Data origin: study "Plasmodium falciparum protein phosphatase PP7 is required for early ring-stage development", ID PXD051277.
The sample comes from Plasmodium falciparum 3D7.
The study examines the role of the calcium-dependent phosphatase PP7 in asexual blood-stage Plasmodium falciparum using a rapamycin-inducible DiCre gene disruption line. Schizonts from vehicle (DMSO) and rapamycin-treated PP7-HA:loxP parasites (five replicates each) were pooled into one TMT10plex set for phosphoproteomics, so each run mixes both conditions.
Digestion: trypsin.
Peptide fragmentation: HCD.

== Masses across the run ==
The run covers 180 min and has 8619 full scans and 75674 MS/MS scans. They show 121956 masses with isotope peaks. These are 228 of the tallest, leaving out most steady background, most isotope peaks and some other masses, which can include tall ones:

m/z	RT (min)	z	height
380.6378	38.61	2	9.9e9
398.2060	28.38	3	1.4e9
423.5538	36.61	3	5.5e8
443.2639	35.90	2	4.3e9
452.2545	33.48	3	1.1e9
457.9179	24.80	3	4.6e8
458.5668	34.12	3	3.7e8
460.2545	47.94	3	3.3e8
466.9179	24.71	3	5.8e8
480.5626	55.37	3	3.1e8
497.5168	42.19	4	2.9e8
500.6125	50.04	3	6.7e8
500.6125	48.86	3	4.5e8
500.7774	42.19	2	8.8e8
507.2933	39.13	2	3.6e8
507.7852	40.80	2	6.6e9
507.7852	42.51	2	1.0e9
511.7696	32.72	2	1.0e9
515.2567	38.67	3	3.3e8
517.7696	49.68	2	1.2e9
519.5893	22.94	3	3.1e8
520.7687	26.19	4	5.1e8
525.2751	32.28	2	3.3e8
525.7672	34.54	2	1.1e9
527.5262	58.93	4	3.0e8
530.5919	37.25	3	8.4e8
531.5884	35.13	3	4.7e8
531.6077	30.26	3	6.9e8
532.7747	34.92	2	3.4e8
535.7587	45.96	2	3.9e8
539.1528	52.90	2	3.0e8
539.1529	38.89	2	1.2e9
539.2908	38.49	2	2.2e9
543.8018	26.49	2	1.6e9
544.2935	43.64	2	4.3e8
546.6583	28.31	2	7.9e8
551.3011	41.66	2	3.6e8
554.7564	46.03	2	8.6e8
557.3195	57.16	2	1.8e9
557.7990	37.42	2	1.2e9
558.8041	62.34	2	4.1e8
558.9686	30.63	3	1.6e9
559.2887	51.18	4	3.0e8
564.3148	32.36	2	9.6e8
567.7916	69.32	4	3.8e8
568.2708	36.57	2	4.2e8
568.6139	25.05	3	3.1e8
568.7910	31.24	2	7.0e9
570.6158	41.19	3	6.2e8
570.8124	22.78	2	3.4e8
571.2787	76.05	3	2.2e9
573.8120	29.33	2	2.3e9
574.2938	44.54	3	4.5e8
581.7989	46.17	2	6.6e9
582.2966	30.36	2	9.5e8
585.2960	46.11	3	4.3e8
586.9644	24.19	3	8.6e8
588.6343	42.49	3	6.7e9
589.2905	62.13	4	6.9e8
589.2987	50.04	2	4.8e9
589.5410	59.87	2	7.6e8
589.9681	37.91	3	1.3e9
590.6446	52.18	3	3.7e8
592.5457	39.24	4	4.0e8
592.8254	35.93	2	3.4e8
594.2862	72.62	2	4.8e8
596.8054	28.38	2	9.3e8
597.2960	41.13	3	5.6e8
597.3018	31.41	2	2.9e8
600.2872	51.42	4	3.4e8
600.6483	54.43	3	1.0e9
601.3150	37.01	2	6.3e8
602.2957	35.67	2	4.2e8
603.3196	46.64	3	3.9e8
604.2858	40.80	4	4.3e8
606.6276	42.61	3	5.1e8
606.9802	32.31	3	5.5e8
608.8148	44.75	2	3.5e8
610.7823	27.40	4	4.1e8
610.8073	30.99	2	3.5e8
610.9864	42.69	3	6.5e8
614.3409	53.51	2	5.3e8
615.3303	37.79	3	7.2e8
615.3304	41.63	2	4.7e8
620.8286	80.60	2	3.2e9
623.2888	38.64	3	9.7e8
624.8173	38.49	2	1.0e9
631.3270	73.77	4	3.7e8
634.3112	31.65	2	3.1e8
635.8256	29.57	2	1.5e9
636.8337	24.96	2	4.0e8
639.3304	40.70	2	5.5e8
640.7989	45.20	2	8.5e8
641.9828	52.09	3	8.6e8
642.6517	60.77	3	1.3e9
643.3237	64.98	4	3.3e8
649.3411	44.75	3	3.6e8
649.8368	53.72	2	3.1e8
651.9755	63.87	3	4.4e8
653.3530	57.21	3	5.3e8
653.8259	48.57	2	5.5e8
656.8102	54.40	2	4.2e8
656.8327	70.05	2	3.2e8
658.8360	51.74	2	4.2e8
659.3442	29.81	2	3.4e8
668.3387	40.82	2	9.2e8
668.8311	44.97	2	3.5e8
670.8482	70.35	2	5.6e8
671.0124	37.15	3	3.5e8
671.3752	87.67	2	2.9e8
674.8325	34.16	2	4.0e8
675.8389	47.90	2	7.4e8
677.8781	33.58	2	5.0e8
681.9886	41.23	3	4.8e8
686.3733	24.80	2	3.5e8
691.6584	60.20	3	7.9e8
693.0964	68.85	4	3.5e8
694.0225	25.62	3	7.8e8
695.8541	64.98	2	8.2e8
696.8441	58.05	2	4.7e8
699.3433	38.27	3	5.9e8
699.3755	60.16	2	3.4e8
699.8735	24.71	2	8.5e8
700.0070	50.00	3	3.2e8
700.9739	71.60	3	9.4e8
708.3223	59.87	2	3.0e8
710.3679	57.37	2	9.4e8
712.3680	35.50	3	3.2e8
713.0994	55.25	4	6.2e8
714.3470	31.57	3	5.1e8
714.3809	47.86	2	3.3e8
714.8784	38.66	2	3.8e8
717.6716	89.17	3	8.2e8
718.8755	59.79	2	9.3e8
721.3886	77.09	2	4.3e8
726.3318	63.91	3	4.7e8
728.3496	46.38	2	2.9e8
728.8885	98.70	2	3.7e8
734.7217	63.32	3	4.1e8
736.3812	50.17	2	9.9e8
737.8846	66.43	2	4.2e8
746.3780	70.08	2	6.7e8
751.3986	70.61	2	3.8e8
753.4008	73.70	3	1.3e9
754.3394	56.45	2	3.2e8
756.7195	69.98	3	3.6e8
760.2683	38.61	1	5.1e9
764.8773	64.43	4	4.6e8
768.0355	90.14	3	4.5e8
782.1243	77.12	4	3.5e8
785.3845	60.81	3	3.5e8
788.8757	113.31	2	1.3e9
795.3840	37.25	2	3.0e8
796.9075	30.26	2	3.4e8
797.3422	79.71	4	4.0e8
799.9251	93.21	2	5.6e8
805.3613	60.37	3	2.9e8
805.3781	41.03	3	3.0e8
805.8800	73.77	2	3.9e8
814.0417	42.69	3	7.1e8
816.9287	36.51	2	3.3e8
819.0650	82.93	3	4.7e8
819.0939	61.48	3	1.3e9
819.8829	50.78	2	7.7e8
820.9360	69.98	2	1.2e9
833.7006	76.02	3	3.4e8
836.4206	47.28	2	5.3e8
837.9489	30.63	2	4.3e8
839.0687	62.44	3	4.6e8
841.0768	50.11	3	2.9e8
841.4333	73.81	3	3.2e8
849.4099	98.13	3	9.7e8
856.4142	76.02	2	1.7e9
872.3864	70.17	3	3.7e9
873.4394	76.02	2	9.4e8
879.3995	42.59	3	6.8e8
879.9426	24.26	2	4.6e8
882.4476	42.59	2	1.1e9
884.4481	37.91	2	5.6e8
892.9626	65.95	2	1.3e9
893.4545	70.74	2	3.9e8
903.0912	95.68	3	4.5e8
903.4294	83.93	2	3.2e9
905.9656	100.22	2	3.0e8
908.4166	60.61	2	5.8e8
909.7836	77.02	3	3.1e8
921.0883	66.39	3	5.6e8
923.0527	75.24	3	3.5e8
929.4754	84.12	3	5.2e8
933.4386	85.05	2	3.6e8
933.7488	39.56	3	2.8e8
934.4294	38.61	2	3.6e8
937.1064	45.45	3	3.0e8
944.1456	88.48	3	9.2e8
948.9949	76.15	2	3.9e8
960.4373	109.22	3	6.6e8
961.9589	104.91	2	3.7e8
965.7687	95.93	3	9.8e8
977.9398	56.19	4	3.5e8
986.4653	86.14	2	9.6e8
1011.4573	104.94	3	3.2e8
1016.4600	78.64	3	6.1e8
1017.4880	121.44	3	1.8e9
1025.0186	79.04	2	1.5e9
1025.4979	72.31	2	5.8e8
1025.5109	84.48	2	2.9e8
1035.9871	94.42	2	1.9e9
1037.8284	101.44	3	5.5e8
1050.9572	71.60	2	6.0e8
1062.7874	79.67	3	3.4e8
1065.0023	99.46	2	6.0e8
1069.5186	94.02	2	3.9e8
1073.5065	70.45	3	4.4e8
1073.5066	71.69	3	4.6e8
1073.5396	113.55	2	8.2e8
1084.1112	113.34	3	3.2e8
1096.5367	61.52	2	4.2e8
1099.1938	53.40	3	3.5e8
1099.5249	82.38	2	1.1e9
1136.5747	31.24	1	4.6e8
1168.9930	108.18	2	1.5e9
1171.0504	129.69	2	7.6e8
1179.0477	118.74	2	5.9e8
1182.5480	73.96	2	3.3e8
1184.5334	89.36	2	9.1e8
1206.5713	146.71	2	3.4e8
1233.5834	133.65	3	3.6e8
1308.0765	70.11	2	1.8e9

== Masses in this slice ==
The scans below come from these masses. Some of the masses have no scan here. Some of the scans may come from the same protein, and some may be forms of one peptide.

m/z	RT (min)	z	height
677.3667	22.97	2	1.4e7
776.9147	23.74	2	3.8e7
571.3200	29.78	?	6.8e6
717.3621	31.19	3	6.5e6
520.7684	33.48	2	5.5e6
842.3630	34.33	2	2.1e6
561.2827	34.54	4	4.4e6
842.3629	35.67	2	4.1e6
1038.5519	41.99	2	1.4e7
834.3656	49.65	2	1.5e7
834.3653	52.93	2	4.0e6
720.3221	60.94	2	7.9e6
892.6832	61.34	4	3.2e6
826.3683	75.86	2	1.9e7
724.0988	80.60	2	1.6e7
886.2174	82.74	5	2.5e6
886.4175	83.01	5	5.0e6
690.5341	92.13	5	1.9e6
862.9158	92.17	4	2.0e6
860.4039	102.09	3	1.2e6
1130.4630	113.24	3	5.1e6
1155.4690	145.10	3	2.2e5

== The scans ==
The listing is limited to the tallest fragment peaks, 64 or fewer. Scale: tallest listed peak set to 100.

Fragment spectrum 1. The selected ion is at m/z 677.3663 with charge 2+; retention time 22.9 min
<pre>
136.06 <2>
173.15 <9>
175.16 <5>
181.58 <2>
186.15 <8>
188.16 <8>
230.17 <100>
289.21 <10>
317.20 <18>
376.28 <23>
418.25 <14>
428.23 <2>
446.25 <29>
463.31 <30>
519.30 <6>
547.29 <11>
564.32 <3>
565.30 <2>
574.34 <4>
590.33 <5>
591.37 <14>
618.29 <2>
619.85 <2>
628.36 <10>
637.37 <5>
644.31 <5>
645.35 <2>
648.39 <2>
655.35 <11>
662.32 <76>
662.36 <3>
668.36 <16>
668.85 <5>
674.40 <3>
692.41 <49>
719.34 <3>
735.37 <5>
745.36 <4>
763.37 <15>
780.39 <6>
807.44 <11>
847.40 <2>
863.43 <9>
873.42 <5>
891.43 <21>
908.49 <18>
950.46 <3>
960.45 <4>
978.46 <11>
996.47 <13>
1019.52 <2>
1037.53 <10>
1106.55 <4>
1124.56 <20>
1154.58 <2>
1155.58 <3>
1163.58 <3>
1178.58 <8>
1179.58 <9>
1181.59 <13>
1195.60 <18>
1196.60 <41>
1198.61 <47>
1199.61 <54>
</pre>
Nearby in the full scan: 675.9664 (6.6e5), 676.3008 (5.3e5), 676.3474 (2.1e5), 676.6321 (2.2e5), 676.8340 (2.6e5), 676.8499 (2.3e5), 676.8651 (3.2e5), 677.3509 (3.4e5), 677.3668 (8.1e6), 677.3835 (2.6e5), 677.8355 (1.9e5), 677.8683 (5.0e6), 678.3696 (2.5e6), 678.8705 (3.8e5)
What it could be:
#1 (tmt)-SETDTQSK(tmt) 0.99
From: Merozoite surface protein 7 (PF3D7_1335100, Q8IDX8)
Fragment assignments:
ion	m/z
tag ion	230.17
a1	289.21
b1	317.20
y1	376.28
a2	418.25
b2-H2O	428.23
b2	446.25
y2	463.31
a3	519.30
b3	547.29
y3-NH3	574.34
y3	591.37
b4-H2O	644.31
b4	662.32
precursor-H2O²⁺	668.36
precursor-NH3²⁺	668.85
y4-H2O	674.40
y4	692.41
a5	735.37
b5-H2O	745.36
b5	763.37
y5	807.44
a6	863.43
b6-H2O	873.42
b6	891.43
y6	908.49
a7	950.46
b7-H2O	960.45
b7	978.46
y7-H2O	1019.52
y7	1037.53

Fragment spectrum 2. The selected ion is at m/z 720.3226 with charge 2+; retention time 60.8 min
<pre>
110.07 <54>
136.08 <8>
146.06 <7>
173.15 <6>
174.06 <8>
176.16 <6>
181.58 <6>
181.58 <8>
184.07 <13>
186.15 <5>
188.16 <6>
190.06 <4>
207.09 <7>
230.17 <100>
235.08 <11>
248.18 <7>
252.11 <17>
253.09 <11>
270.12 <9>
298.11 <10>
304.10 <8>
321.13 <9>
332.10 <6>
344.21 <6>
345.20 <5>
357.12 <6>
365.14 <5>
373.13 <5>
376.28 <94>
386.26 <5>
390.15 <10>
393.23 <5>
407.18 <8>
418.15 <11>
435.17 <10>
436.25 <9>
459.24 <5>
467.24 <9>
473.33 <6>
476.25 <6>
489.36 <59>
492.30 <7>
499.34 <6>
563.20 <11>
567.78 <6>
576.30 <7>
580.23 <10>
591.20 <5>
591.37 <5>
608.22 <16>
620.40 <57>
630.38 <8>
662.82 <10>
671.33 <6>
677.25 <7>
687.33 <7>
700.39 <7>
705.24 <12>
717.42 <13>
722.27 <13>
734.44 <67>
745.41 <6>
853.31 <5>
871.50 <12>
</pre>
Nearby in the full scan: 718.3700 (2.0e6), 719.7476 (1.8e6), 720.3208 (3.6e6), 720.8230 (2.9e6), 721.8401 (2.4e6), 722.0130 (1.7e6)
What it could be:
#1 (ac)-MNS(ph)NHNMLK(tmt) 0.99
From: Zinc finger protein, putative (PF3D7_0315600, O97271)
Fragment assignments:
ion	m/z
imm H	110.07
a1	146.06
b1	174.06
tag ion	230.17
NH internal	252.11
b3-H3PO4	357.12
y1	376.28
y5²⁺	436.25
y2	489.36
b5-H3PO4	608.22
y3	620.40
precursor-H3PO4²⁺	671.33
y4-NH3	717.42
b6-H3PO4	722.27
y4	734.44
b7-H3PO4	853.31
y5	871.50

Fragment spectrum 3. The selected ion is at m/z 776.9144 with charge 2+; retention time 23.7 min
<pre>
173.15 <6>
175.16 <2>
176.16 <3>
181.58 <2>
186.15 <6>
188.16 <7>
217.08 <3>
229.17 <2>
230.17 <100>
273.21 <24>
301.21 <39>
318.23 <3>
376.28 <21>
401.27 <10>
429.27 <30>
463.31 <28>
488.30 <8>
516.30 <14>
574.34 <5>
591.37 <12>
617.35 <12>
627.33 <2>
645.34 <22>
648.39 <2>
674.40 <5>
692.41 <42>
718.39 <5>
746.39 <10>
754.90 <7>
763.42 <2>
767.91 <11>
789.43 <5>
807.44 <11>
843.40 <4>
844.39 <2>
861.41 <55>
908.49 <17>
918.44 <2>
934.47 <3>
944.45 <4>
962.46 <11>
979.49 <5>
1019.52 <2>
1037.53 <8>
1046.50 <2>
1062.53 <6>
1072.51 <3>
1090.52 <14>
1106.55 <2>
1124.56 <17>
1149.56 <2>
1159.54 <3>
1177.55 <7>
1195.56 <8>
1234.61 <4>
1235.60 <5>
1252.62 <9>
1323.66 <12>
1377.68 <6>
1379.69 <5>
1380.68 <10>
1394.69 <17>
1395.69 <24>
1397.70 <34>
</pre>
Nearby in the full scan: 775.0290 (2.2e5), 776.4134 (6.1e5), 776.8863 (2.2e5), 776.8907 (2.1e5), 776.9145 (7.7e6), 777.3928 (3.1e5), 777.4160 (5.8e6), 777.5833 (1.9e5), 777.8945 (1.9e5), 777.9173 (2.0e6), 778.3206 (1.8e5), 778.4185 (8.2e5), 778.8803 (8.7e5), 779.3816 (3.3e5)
Compared with scan 1, the neutral mass is about 199.10 Da heavier. The peaks in common include scan 1's y1, y2, y3, y4, y5, y6 and y7. Shifted by that mass: that scan's b1 to 516.30 (b3 here), b2 to 645.34 (b4 here), b3 to 746.39 (b5 here), b4 to 861.41 (b6 here), b5 to 962.46 (b7 here).
What it could be:
#1 (tmt)-AQSETDTQSK(tmt) 0.99
From: Merozoite surface protein 7 (PF3D7_1335100, Q8IDX8)
Fragment assignments:
ion	m/z
SE internal	217.08
tag ion	230.17
a1	273.21
b1	301.21
y1	376.28
a2	401.27
b2	429.27
y2	463.31
a3	488.30
b3	516.30
y3-NH3	574.34
y3	591.37
a4	617.35
b4-H2O	627.33
b4	645.34
y4-H2O	674.40
y4	692.41
a5	718.39
b5	746.39
precursor-H2O²⁺	767.91
y5-H2O	789.43
y5	807.44
b6-H2O	843.40
b6-NH3	844.39
b6	861.41
y6	908.49
a7	934.47
b7-H2O	944.45
b7	962.46
y7-H2O	1019.52
y7	1037.53
a8	1062.53
b8-H2O	1072.51
b8	1090.52
y8-H2O	1106.55
y8	1124.56
a9	1149.56
b9-H2O	1159.54
b9	1177.55
y9-H2O	1234.61
y9-NH3	1235.60
y9	1252.62

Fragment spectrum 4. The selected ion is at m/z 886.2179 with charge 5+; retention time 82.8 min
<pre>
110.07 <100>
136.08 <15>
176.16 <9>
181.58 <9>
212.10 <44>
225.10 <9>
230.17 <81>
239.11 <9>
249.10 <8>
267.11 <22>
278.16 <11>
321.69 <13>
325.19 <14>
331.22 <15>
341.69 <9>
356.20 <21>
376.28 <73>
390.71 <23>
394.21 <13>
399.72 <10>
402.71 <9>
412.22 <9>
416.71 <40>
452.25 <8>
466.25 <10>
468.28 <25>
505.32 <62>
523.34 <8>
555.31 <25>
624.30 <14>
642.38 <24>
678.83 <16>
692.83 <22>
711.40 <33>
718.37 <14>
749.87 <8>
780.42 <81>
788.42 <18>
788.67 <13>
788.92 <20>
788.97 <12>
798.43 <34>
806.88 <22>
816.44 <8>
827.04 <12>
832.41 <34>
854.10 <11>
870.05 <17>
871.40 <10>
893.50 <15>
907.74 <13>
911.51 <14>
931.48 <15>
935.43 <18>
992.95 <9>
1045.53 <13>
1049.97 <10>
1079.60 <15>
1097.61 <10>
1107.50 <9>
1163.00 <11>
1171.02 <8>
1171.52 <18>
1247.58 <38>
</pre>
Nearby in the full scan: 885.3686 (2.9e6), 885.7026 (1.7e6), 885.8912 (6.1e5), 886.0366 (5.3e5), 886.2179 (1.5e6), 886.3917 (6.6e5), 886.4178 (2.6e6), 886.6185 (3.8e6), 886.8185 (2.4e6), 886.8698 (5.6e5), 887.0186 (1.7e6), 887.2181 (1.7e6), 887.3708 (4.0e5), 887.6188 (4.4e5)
What it could be:
#1 (tmt)-THSYNVNSDHLDEQNNNEHELTSPNISVLSS(ph)HEK(tmt) 0.90
#2 (tmt)-THSYNVNSDHLDEQNNNEHELTSPNISVLS(ph)SHEK(tmt) 0.05
From: tRNA (adenine(58)-N(1))-methyltransferase non-catalytic subunit TRM6 (PF3D7_0912800, Q8I324)
Fragment assignments for the first candidate:
ion	m/z
imm H	110.07
imm Y	136.08
PN internal	212.10
HS internal	225.10
tag ion	230.17
EH-CO internal	239.11
EH-H2O internal	249.10
EH internal	267.11
b3²⁺	278.16
y3²⁺	321.69
PNI internal	325.19
b1	331.22
y4-H3PO4²⁺	356.20
y1	376.28
y5-H3PO4²⁺	399.72
SPNI internal	412.22
b5²⁺	416.71
b6²⁺	466.25
b2	468.28
y2	505.32
b3	555.31
b9²⁺	624.30
y3	642.38
b10²⁺	692.83
y4-H3PO4	711.40
b4	718.37
y5-H3PO4	798.43
b12²⁺	806.88
b5	832.41
b13²⁺	871.40
y6-H3PO4	911.51
b6	931.48
b14²⁺	935.43
b7	1045.53
y8-H3PO4	1097.61
b18²⁺	1171.02
b18²⁺ iso1	1171.52
b9	1247.58

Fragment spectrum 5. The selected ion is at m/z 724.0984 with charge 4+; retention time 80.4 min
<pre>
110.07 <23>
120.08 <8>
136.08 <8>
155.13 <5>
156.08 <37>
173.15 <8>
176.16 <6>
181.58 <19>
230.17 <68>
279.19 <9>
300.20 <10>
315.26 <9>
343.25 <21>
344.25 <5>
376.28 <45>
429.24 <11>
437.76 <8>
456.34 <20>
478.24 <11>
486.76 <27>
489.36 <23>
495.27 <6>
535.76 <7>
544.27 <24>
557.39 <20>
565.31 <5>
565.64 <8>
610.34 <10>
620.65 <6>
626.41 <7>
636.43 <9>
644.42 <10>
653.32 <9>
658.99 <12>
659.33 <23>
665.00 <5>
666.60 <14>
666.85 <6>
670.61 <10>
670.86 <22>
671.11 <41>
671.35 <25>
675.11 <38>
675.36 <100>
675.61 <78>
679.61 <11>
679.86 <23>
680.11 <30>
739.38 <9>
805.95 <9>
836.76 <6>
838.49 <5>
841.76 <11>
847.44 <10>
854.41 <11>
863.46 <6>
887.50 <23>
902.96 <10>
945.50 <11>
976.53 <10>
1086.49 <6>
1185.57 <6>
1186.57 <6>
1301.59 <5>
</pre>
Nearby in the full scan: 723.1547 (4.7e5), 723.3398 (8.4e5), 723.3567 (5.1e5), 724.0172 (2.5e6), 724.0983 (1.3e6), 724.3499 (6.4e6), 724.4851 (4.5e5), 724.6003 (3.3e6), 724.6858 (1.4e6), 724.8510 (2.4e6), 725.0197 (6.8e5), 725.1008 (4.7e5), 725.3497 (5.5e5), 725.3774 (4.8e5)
What it could be: not identified

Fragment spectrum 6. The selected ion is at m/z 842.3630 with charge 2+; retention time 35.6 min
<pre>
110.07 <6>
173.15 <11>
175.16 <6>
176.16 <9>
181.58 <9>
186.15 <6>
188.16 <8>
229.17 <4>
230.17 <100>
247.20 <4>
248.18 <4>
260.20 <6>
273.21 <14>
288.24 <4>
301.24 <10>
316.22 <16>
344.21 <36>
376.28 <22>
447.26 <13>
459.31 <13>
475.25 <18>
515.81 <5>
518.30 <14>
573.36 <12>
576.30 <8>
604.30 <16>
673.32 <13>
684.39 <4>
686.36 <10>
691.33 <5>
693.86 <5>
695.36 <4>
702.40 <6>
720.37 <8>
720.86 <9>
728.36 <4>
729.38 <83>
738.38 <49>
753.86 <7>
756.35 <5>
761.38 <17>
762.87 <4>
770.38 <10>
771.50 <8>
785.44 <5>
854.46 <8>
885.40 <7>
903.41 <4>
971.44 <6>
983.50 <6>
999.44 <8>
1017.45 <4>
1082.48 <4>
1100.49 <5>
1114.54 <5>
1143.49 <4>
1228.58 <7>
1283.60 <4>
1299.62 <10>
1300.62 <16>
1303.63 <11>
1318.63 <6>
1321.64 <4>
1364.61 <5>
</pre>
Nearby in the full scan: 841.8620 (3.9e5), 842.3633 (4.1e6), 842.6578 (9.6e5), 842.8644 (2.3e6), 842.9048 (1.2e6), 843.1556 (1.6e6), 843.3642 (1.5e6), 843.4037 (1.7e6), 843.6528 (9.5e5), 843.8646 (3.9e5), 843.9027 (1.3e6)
What it could be:
#1 (tmt)-NMES(ph)M(ox)ENM(ox)K(tmt) 0.98
From: tRNA (adenine(58)-N(1))-methyltransferase non-catalytic subunit TRM6 (PF3D7_0912800, Q8I324)
Fragment assignments:
ion	m/z
tag ion	230.17
a1	316.22
b1	344.21
y1	376.28
a2	447.26
y2-CH4SO	459.31
b2	475.25
y3-CH4SO	573.36
a3	576.30
b3	604.30
b4-H3PO4	673.32
y4-CH4SO	702.40

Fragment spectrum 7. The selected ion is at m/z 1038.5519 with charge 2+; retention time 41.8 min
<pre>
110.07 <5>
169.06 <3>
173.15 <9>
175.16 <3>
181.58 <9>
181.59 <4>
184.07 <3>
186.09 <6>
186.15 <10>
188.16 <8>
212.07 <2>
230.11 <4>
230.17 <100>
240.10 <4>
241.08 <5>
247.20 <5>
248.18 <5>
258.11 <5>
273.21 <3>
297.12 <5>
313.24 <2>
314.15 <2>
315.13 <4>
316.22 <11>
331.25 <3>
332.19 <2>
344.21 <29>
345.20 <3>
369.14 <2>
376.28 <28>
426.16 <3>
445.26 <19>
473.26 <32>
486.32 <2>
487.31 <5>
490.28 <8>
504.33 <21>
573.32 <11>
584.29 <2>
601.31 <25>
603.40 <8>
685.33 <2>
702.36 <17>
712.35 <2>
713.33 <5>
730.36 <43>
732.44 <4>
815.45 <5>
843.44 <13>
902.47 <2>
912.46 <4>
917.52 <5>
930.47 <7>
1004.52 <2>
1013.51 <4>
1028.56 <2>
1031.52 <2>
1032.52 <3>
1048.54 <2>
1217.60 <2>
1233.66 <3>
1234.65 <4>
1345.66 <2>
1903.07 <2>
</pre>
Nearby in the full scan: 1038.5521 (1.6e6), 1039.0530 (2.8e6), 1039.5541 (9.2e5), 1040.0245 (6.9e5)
What it could be:
#1 (tmt)-NEQEISTQGQEVQK(tmt) 0.99
From: Merozoite surface protein 7 (PF3D7_1335100, Q8IDX8)
Fragment assignments:
ion	m/z
QG internal	186.09
TQ internal	230.11
tag ion	230.17
EQ-H2O internal	240.10
EQ internal	258.11
GQE-H2O internal	297.12
QGQ internal	314.15
GQE internal	315.13
a1	316.22
b1	344.21
y1	376.28
a2	445.26
b2	473.26
y2-H2O	486.32
y2-NH3	487.31
y2	504.33
a3	573.32
b3-NH3	584.29
b3	601.31
y3	603.40
a4	702.36
b4-H2O	712.35
b4-NH3	713.33
b4	730.36
y4	732.44
a5	815.45
b5	843.44
a6	902.47
b6-H2O	912.46
y6	917.52
b6	930.47
b7-H2O	1013.51
y7-NH3	1028.56
b7	1031.52
b7 iso1	1032.52
y9	1233.66

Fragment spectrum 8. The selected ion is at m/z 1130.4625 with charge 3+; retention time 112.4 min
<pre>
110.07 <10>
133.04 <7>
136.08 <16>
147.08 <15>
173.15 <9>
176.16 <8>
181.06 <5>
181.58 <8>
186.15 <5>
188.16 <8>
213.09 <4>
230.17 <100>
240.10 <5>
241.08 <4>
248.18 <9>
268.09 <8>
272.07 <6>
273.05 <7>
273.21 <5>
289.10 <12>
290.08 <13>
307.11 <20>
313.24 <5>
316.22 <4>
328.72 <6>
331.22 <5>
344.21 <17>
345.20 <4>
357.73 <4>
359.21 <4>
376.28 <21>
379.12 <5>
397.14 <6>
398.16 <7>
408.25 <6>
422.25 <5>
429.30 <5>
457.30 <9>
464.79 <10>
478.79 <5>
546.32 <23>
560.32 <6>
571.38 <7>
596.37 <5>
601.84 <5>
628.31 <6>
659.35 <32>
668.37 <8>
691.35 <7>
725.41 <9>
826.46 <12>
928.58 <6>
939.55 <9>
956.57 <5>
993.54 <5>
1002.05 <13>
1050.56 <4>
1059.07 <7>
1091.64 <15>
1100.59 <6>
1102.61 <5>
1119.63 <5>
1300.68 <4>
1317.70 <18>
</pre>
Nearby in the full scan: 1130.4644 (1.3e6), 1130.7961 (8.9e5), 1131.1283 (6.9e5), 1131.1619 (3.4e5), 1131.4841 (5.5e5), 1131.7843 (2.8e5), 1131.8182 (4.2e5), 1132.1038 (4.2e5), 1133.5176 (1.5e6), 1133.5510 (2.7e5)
What it could be: no peptide assigned

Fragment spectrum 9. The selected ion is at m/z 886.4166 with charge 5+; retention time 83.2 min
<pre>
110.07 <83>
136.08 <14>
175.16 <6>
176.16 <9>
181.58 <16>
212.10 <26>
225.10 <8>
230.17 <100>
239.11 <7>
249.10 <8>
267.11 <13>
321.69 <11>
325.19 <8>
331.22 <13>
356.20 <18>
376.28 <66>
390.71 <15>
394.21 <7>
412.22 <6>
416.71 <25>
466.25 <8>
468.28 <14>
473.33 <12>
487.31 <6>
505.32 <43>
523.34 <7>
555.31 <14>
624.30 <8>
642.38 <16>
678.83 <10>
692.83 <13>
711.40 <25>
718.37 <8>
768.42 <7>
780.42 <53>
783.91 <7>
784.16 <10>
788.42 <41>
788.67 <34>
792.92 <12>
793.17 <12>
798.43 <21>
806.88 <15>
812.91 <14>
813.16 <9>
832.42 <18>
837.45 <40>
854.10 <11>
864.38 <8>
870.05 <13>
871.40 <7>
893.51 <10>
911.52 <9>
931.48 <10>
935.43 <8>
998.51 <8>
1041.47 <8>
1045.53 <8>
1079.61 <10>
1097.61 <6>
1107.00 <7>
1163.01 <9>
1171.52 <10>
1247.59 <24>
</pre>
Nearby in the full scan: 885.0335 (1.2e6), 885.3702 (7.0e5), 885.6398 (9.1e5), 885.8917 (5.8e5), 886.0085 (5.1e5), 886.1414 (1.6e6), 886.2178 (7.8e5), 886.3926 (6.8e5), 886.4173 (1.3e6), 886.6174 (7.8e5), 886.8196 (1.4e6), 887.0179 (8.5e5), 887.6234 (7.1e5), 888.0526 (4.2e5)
What it could be:
#1 (tmt)-THSYNVNSDHLDEQNNNEHELTSPNISVLSS(ph)HEK(tmt) selected as M+1 0.90
#2 (tmt)-THSYNVNSDHLDEQNNNEHELTSPNISVLS(ph)SHEK(tmt) selected as M+1 0.05
From: tRNA (adenine(58)-N(1))-methyltransferase non-catalytic subunit TRM6 (PF3D7_0912800, Q8I324)
Fragment assignments for the first candidate:
ion	m/z
imm H	110.07
imm Y	136.08
PN internal	212.10
HS internal	225.10
tag ion	230.17
EH-CO internal	239.11
EH-H2O internal	249.10
EH internal	267.11
y3²⁺	321.69
PNI internal	325.19
b1	331.22
y4-H3PO4²⁺	356.20
y1	376.28
SPNI internal	412.22
b5²⁺	416.71
b6²⁺	466.25
b2	468.28
y2-H2O	487.31
y2	505.32
b3	555.31
b9²⁺	624.30
y3	642.38
b10²⁺	692.83
y4-H3PO4	711.40
b4	718.37
y5-H3PO4	798.43
b12²⁺	806.88
b5	832.42
b13²⁺	871.40
y6-H3PO4	911.52
b6	931.48
b14²⁺	935.43
b7	1045.53
y8-H3PO4	1097.61
b9	1247.59

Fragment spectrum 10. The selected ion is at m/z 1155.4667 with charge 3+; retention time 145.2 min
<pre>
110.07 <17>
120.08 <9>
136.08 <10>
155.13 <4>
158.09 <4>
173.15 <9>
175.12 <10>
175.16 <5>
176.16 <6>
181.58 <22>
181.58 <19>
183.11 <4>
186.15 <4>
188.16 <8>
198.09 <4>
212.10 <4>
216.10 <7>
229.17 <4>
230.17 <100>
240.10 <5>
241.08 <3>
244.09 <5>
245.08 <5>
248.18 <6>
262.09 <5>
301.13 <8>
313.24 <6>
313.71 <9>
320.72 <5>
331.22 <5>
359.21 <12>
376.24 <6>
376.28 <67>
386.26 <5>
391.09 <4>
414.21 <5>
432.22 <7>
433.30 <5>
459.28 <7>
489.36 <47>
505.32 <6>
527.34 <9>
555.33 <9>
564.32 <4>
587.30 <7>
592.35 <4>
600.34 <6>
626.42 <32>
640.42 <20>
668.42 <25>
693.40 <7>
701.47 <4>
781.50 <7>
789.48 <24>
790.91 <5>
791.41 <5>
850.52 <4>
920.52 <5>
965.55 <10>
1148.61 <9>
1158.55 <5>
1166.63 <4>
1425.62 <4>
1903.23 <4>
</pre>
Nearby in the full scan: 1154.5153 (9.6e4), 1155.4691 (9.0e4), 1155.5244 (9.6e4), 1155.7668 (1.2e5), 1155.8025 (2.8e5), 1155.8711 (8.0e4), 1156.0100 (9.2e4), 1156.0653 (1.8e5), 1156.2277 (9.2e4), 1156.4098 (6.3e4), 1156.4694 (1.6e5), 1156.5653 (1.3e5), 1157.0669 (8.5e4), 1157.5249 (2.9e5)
What it could be: unknown

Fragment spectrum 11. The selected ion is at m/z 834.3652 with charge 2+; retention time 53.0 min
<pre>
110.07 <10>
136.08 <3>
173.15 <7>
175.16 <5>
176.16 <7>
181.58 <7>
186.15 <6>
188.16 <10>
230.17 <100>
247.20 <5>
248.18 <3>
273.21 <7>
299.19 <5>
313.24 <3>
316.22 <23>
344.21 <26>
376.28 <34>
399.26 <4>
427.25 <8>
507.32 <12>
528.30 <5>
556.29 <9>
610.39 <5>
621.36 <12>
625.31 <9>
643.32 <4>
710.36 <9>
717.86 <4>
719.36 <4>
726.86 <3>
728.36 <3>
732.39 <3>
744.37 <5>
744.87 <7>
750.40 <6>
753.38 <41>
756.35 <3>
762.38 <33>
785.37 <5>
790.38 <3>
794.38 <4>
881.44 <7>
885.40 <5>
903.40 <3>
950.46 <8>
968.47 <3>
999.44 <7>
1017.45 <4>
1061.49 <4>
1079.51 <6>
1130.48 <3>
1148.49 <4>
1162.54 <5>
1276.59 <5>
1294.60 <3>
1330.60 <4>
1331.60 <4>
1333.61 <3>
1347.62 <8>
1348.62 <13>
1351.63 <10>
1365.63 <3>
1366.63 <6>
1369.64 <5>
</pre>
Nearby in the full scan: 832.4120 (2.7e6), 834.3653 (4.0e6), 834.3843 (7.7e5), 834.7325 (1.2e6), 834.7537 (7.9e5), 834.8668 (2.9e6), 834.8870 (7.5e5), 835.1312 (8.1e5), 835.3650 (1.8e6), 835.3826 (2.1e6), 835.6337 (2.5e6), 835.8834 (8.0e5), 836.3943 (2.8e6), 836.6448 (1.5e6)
What it could be:
#1 (tmt)-NM(ox)ES(ph)MENMK(tmt) 0.99
From: tRNA (adenine(58)-N(1))-methyltransferase non-catalytic subunit TRM6 (PF3D7_0912800, Q8I324)
Fragment assignments:
ion	m/z
tag ion	230.17
a1	316.22
b1	344.21
y1	376.28
b2-CH4SO	427.25
y2	507.32
b3-CH4SO	556.29
y3	621.36
y4-H2O	732.39
y4	750.40
precursor-H3PO4²⁺	785.37
y5	881.44
y6-H3PO4	950.46
y7-H3PO4	1079.51

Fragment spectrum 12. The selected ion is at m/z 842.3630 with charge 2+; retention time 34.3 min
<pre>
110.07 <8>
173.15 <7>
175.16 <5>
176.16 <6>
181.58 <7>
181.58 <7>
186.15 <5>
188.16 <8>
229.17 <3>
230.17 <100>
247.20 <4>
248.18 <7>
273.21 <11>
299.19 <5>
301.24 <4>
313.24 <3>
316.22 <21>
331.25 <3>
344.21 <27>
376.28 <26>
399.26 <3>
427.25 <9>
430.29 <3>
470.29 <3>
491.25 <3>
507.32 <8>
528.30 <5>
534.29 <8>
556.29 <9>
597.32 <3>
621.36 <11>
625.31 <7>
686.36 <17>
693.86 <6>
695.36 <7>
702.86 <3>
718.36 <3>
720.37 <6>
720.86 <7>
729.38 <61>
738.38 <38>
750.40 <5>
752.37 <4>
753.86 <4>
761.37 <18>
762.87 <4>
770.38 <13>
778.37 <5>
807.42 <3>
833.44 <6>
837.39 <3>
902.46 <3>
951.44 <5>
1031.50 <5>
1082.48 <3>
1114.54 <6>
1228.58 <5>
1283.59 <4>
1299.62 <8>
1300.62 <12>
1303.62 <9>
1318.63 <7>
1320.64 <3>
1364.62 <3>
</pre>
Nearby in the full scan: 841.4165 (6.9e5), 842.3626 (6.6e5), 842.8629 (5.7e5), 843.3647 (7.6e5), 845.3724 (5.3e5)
Relative to scan 11, the neutral mass is about 16.00 Da heavier. Shared peaks include scan 11's b1, y1, y2, y3 and y4.
What it could be:
#1 (tmt)-NM(ox)ES(ph)M(ox)ENMK(tmt) 0.99
From: tRNA (adenine(58)-N(1))-methyltransferase non-catalytic subunit TRM6 (PF3D7_0912800, Q8I324)
Fragment assignments:
ion	m/z
tag ion	230.17
a1	316.22
b1	344.21
y1	376.28
b2-CH4SO	427.25
b2	491.25
y2	507.32
b3-CH4SO	556.29
y3	621.36
y4	750.40
y5-CH4SO	833.44

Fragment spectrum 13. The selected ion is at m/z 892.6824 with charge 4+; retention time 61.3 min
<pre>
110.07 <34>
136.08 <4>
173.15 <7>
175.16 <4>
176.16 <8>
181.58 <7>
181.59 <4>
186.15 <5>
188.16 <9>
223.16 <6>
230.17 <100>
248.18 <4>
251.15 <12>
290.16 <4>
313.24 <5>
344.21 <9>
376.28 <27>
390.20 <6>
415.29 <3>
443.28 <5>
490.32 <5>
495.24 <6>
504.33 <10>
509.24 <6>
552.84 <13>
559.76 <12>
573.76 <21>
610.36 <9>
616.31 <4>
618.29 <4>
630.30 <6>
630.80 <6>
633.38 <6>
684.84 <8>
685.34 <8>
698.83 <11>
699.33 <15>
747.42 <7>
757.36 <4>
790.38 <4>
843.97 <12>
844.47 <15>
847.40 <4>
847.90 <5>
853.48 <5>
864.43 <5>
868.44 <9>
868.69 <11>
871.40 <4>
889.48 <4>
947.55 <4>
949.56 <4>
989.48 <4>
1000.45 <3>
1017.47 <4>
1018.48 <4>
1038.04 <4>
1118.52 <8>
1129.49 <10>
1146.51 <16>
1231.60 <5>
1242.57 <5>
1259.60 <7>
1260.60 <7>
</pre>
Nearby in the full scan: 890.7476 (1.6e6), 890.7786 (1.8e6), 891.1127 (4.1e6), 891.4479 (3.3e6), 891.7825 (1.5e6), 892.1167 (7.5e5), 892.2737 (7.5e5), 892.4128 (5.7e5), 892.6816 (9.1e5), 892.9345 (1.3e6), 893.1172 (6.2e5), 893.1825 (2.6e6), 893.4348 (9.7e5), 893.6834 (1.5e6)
What it could be:
#1 (tmt)-C(cam)NNRNEEIHIS(ph)DNNLTDDK(tmt)NEQK(tmt) 0.95
From: mRNA (guanine-N(7))-methyltransferase (PF3D7_0705000, Q8IC20)
Fragment assignments:
ion	m/z
imm H	110.07
tag ion	230.17
y1	376.28
b1	390.20
y2	504.33
b6²⁺	509.24
y5²⁺	552.84
b7²⁺	573.76
y6²⁺	610.36
b3	618.29
b8²⁺	630.30
b8²⁺ iso1	630.80
y3	633.38
b9²⁺	698.83
b9²⁺ iso1	699.33
y4	747.42
b4-NH3	757.36
b12-H3PO4²⁺	847.40
b12-H3PO4²⁺ iso1	847.90
b5-NH3	871.40
a6	989.48
b6-NH3	1000.45
b6	1017.47
b6 iso1	1018.48
a7	1118.52
b7-NH3	1129.49
b7	1146.51
a8	1231.60
b8-NH3	1242.57
b8	1259.60
b8 iso1	1260.60

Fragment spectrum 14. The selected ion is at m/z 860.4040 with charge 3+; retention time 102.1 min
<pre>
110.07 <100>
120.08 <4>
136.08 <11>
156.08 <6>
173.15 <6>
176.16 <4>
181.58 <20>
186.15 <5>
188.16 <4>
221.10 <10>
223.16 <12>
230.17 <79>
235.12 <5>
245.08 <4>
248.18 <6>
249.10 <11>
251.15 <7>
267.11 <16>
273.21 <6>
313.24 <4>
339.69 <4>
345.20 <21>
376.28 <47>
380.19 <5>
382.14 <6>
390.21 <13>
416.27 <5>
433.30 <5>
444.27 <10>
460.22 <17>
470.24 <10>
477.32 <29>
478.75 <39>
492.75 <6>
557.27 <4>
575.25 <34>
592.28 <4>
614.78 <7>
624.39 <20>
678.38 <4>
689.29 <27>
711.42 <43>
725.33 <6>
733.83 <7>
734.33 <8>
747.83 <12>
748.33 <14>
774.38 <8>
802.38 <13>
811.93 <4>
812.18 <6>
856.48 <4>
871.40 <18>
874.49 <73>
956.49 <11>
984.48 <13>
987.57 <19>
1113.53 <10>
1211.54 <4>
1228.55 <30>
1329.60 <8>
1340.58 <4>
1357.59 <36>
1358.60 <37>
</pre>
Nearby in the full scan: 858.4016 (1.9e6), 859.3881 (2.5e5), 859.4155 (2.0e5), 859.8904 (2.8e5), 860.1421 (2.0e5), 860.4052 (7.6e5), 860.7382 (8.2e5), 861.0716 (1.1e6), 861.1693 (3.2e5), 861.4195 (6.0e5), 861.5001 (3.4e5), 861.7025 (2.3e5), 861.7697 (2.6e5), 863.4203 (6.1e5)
What it could be:
#1 (tmt)-DDDNIS(ph)IEDEHIYSFTK(tmt) 0.99
From: Zinc finger protein, putative (PF3D7_1208800, Q8I5W0)
Fragment assignments:
ion	m/z
imm H	110.07
imm F	120.08
imm Y	136.08
HI-CO internal	223.16
tag ion	230.17
ED internal	245.08
EH-H2O internal	249.10
HI internal	251.15
EH internal	267.11
b1	345.20
y1	376.28
EHI internal	380.19
DEH internal	382.14
b2	460.22
y2	477.32
b3	575.25
y3	624.39
b4	689.29
y4	711.42
b11-H3PO4²⁺	747.83
b11-H3PO4²⁺ iso1	748.33
a5	774.38
b5	802.38
y5-H2O	856.48
b6-H3PO4	871.40
y5	874.49
b7-H3PO4	984.48
y6	987.57
b8-H3PO4	1113.53
b9-H3PO4	1228.55
b10-H3PO4	1357.59
b10-H3PO4 iso1	1358.60

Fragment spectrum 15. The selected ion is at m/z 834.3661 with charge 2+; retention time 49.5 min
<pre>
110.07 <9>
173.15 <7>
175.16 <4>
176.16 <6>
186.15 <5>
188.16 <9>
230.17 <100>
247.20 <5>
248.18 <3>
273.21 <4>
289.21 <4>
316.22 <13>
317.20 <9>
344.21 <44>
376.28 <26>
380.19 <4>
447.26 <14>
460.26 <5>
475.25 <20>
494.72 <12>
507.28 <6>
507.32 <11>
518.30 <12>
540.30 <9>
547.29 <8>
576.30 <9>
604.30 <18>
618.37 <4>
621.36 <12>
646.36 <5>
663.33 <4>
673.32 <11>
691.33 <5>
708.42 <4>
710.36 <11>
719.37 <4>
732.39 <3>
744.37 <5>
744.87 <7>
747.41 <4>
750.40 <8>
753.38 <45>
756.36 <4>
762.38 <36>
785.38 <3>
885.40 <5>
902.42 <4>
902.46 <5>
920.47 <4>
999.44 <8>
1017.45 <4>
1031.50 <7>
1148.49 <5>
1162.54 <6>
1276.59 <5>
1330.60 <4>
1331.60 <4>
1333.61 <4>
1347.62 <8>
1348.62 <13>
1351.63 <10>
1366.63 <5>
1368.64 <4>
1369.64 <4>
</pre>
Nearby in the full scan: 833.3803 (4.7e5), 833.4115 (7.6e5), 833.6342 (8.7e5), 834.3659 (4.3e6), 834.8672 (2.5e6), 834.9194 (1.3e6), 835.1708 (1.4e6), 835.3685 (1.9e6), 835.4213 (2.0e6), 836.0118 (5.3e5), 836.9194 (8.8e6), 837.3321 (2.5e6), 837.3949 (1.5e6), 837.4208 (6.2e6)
Same precursor as scan 11, but 3 min earlier. A modification may sit on another residue here, which would move the fragments between the two sites. Recurring here: scan 11's b1, y1, y2, y3 and y4.
What it could be:
#1 (tmt)-NMES(ph)M(ox)ENMK(tmt) 0.99
From: tRNA (adenine(58)-N(1))-methyltransferase non-catalytic subunit TRM6 (PF3D7_0912800, Q8I324)
Fragment assignments:
ion	m/z
tag ion	230.17
a1	316.22
b1	344.21
y1	376.28
a2	447.26
b2	475.25
y2	507.32
a3	576.30
b3	604.30
y3	621.36
b4-H3PO4	673.32
y4-H2O	732.39
y4	750.40
precursor-H3PO4²⁺	785.38

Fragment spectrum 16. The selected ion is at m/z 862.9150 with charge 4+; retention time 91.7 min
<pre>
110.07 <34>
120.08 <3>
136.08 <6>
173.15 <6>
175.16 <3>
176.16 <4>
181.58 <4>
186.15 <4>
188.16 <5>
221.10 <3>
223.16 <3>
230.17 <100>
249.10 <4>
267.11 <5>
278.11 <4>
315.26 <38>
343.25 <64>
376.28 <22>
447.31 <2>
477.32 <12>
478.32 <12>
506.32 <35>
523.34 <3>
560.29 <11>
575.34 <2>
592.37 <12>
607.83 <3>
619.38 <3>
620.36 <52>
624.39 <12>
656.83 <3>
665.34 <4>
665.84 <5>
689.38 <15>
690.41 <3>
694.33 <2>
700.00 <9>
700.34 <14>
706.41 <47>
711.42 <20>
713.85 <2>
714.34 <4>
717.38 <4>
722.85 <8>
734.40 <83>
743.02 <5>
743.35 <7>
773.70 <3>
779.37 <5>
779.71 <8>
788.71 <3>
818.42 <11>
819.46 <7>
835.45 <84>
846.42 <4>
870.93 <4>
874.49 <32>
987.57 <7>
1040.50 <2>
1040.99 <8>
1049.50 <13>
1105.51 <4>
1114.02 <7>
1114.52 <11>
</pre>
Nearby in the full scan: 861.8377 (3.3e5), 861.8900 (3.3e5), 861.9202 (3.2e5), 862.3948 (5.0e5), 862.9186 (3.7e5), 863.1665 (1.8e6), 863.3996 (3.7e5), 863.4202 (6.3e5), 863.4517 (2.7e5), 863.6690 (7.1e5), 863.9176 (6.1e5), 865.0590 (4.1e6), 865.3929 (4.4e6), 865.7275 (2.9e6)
Relative to scan 14, the neutral mass is about 869.44 Da heavier. Recurring here: scan 14's y1, y2, y3, y4, y5 and y6.
What it could be:
#1 (tmt)-TNDINRRDDDNIS(ph)IEDEHIYSFTK(tmt) 0.99
From: Zinc finger protein, putative (PF3D7_1208800, Q8I5W0)
Fragment assignments:
ion	m/z
imm H	110.07
imm F	120.08
imm Y	136.08
tag ion	230.17
y1	376.28
y2	477.32
b3	560.29
b8²⁺	607.83
y3	624.39
b9-NH3²⁺	656.83
b9²⁺	665.34
b9²⁺ iso1	665.84
y4	711.42
b10-H2O²⁺	713.85
b10-NH3²⁺	714.34
b10²⁺	722.85
b13-H3PO4²⁺	870.93
y5	874.49
y6	987.57
b16-H3PO4²⁺	1049.50
b17-H3PO4²⁺	1114.02
b17-H3PO4²⁺ iso1	1114.52

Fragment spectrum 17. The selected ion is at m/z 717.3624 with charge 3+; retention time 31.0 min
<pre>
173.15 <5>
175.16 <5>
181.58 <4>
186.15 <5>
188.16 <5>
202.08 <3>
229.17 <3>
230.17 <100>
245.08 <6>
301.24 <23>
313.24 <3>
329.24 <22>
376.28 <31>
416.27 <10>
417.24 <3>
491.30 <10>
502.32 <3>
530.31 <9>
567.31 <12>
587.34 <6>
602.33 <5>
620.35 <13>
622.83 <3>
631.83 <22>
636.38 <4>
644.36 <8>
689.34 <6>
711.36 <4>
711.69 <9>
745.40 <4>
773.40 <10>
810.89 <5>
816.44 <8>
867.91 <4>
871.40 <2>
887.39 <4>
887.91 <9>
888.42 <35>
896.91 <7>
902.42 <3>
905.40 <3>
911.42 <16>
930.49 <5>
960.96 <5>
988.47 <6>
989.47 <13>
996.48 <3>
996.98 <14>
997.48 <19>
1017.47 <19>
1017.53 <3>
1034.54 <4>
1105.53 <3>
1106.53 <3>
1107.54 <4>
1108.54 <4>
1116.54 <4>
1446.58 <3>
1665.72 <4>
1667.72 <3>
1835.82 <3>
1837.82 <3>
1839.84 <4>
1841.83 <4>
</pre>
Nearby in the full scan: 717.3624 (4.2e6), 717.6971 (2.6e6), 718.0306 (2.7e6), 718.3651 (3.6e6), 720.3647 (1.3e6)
What it could be:
#1 (tmt)-VSNGGEDEVSNGREDK(tmt) 0.99
From: S-antigen protein (PF10_0343, Q03400)
Fragment assignments:
ion	m/z
SN internal	202.08
tag ion	230.17
ED internal	245.08
a1	301.24
b1	329.24
y1	376.28
b2	416.27
y5²⁺	417.24
y2	491.30
a3	502.32
b3	530.31
y8²⁺	567.31
b4	587.34
y3-H2O	602.33
y3	620.35
y9-H2O²⁺	622.83
y9²⁺	631.83
b5	644.36
y10²⁺	689.34
precursor-H2O³⁺	711.36
precursor-NH3³⁺	711.69
a6	745.40
b6	773.40
y13²⁺	810.89
y5-NH3	816.44
y14²⁺	867.91
b7-NH3	871.40
b15²⁺	887.91
b7	888.42
y15-H2O²⁺	902.42
y15²⁺	911.42
y6-NH3	930.49
a8	989.47
b8	1017.47
y7	1034.54
b9	1116.54

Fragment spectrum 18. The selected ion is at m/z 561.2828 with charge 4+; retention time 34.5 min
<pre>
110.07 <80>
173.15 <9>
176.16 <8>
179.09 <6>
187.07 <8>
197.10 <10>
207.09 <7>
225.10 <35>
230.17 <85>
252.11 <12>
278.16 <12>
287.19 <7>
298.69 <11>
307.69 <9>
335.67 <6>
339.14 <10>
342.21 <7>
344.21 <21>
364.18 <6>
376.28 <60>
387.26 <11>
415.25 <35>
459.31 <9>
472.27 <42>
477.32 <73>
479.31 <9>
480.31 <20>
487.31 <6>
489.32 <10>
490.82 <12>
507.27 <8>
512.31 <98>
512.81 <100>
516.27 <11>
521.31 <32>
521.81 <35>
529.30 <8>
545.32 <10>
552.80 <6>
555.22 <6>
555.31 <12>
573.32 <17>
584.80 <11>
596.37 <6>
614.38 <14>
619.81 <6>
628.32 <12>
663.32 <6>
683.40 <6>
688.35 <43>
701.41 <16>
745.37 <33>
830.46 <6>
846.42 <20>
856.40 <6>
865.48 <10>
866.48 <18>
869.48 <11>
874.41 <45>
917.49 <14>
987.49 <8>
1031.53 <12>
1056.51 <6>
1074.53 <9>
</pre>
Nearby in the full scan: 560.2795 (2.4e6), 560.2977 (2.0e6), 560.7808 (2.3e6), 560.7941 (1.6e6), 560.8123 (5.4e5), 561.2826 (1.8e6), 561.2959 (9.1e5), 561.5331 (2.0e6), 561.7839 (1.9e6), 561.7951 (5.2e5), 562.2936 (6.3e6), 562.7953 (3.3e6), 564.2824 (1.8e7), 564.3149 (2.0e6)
What it could be:
#1 (tmt)-GGAGTDGELSHNSESHTK(tmt) 0.99
From: S-antigen protein (PF10_0343, Q03400)
Fragment assignments:
ion	m/z
imm H	110.07
GE internal	187.07
SH-CO internal	197.10
SH-H2O internal	207.09
SH internal	225.10
tag ion	230.17
HN internal	252.11
b1	287.19
y3-H2O²⁺	298.69
y3²⁺	307.69
SHN internal	339.14
y4-H2O²⁺	342.21
b2	344.21
y1	376.28
a3	387.26
b3	415.25
y2-H2O	459.31
b4	472.27
y2	477.32
y7-H2O²⁺	507.27
y7²⁺	516.27
a5	545.32
b5-H2O	555.31
b5	573.32
y8²⁺	584.80
y3-H2O	596.37
y3	614.38
y9²⁺	628.32
b12²⁺	663.32
y4-H2O	683.40
b6	688.35
y4	701.41
b7	745.37
y5	830.46
a8	846.42
b8-H2O	856.40
b8	874.41
y6	917.49
b9	987.49
y7	1031.53
b10-H2O	1056.51
b10	1074.53

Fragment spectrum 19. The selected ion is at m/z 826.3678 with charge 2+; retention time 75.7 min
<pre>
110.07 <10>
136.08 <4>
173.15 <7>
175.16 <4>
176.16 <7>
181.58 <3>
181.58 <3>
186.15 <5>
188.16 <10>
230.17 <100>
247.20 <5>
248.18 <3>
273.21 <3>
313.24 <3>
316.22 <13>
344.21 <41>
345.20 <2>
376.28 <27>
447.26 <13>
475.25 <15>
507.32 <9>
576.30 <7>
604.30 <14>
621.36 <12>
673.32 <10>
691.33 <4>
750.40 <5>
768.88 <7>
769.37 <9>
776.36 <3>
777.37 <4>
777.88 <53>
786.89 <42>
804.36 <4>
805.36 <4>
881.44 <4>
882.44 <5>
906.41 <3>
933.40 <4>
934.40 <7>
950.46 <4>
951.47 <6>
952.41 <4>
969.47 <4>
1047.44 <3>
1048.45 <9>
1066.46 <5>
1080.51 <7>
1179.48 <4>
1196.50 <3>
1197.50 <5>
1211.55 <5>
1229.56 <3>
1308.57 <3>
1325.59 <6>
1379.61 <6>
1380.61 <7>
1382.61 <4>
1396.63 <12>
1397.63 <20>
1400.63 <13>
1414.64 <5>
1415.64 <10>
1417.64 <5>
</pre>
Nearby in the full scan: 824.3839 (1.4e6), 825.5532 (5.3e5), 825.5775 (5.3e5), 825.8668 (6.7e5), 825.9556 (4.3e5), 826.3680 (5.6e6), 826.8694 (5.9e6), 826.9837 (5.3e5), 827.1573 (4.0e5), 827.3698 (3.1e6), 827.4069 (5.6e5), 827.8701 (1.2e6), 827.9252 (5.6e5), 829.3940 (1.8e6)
Relative to scan 11, the neutral mass is about 15.99 Da lighter. The peaks in common include scan 11's b1, y1, y2, y3, y4 and y5.
What it could be:
#1 (tmt)-NMES(ph)MENMK(tmt) 0.99
From: tRNA (adenine(58)-N(1))-methyltransferase non-catalytic subunit TRM6 (PF3D7_0912800, Q8I324)
Fragment assignments:
ion	m/z
tag ion	230.17
a1	316.22
b1	344.21
y1	376.28
a2	447.26
b2	475.25
y2	507.32
a3	576.30
b3	604.30
y3	621.36
b4-H3PO4	673.32
y4	750.40
b5-H3PO4	804.36
y5	881.44
b6-H3PO4	933.40
y6-H3PO4	950.46
b7-H3PO4	1047.44
y6	1048.45

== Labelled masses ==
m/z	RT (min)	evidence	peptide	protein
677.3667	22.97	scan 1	(tmt)-SETDTQSK(tmt)	Merozoite surface protein 7 (Q8IDX8)
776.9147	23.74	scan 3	(tmt)-AQSETDTQSK(tmt)	Merozoite surface protein 7 (Q8IDX8)
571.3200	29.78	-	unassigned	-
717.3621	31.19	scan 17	(tmt)-VSNGGEDEVSNGREDK(tmt)	PF10_0343
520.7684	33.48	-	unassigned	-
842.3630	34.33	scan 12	(tmt)-NM(ox)ES(ph)M(ox)ENMK(tmt)	tRNA (adenine(58)-N(1))-methyltransferase non-catalytic subunit TRM6 (Q8I324)
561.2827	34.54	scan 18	(tmt)-GGAGTDGELSHNSESHTK(tmt)	PF10_0343
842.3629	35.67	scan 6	(tmt)-NMES(ph)M(ox)ENM(ox)K(tmt)	tRNA (adenine(58)-N(1))-methyltransferase non-catalytic subunit TRM6 (Q8I324)
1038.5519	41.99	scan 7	(tmt)-NEQEISTQGQEVQK(tmt)	Merozoite surface protein 7 (Q8IDX8)
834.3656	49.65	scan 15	(tmt)-NMES(ph)M(ox)ENMK(tmt)	tRNA (adenine(58)-N(1))-methyltransferase non-catalytic subunit TRM6 (Q8I324)
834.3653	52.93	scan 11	(tmt)-NM(ox)ES(ph)MENMK(tmt)	tRNA (adenine(58)-N(1))-methyltransferase non-catalytic subunit TRM6 (Q8I324)
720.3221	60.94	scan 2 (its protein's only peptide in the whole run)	(ac)-MNS(ph)NHNMLK(tmt)	Zinc finger protein, putative (O97271) (rests on one peptide)
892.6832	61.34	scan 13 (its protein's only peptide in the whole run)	(tmt)-C(cam)NNRNEEIHIS(ph)DNNLTDDK(tmt)NEQK(tmt)	mRNA (guanine-N(7))-methyltransferase (Q8IC20) (rests on one peptide)
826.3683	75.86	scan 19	(tmt)-NMES(ph)MENMK(tmt)	tRNA (adenine(58)-N(1))-methyltransferase non-catalytic subunit TRM6 (Q8I324)
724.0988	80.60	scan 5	unassigned	-
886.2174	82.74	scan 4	(tmt)-THSYNVNSDHLDEQNNNEHELTSPNISVLSS(ph)HEK(tmt) (site uncertain)	tRNA (adenine(58)-N(1))-methyltransferase non-catalytic subunit TRM6 (Q8I324)
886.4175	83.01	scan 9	(tmt)-THSYNVNSDHLDEQNNNEHELTSPNISVLSS(ph)HEK(tmt) selected as M+1 (site uncertain)	tRNA (adenine(58)-N(1))-methyltransferase non-catalytic subunit TRM6 (Q8I324)
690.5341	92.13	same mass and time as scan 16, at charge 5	(tmt)-TNDINRRDDDNIS(ph)IEDEHIYSFTK(tmt)	Zinc finger protein, putative (Q8I5W0)
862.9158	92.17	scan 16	(tmt)-TNDINRRDDDNIS(ph)IEDEHIYSFTK(tmt)	Zinc finger protein, putative (Q8I5W0)
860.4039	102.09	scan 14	(tmt)-DDDNIS(ph)IEDEHIYSFTK(tmt)	Zinc finger protein, putative (Q8I5W0)
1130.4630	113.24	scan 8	unassigned	-
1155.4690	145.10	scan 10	unassigned	-

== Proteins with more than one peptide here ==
- Scans 1, 3 and 7: 3 peptides of Merozoite surface protein 7 (PF3D7_1335100, Q8IDX8). These scans cover residues 175-198 of its 351 residues.
- Scans 4, 6, 9, 11, 12, 15 and 19: 2 peptides of tRNA (adenine(58)-N(1))-methyltransferase non-catalytic subunit TRM6 (PF3D7_0912800, Q8I324). These scans cover residues 200-208 and 423-456 of its 616 residues.
- Scans 14 and 16: 2 peptides of Zinc finger protein, putative (PF3D7_1208800, Q8I5W0). These scans cover residues 477-500 of its 1180 residues.
- Scans 17 and 18: 2 peptides of S-antigen protein (PF10_0343, Q03400). These scans cover residues 121-136 and 553-570 of its 585 residues.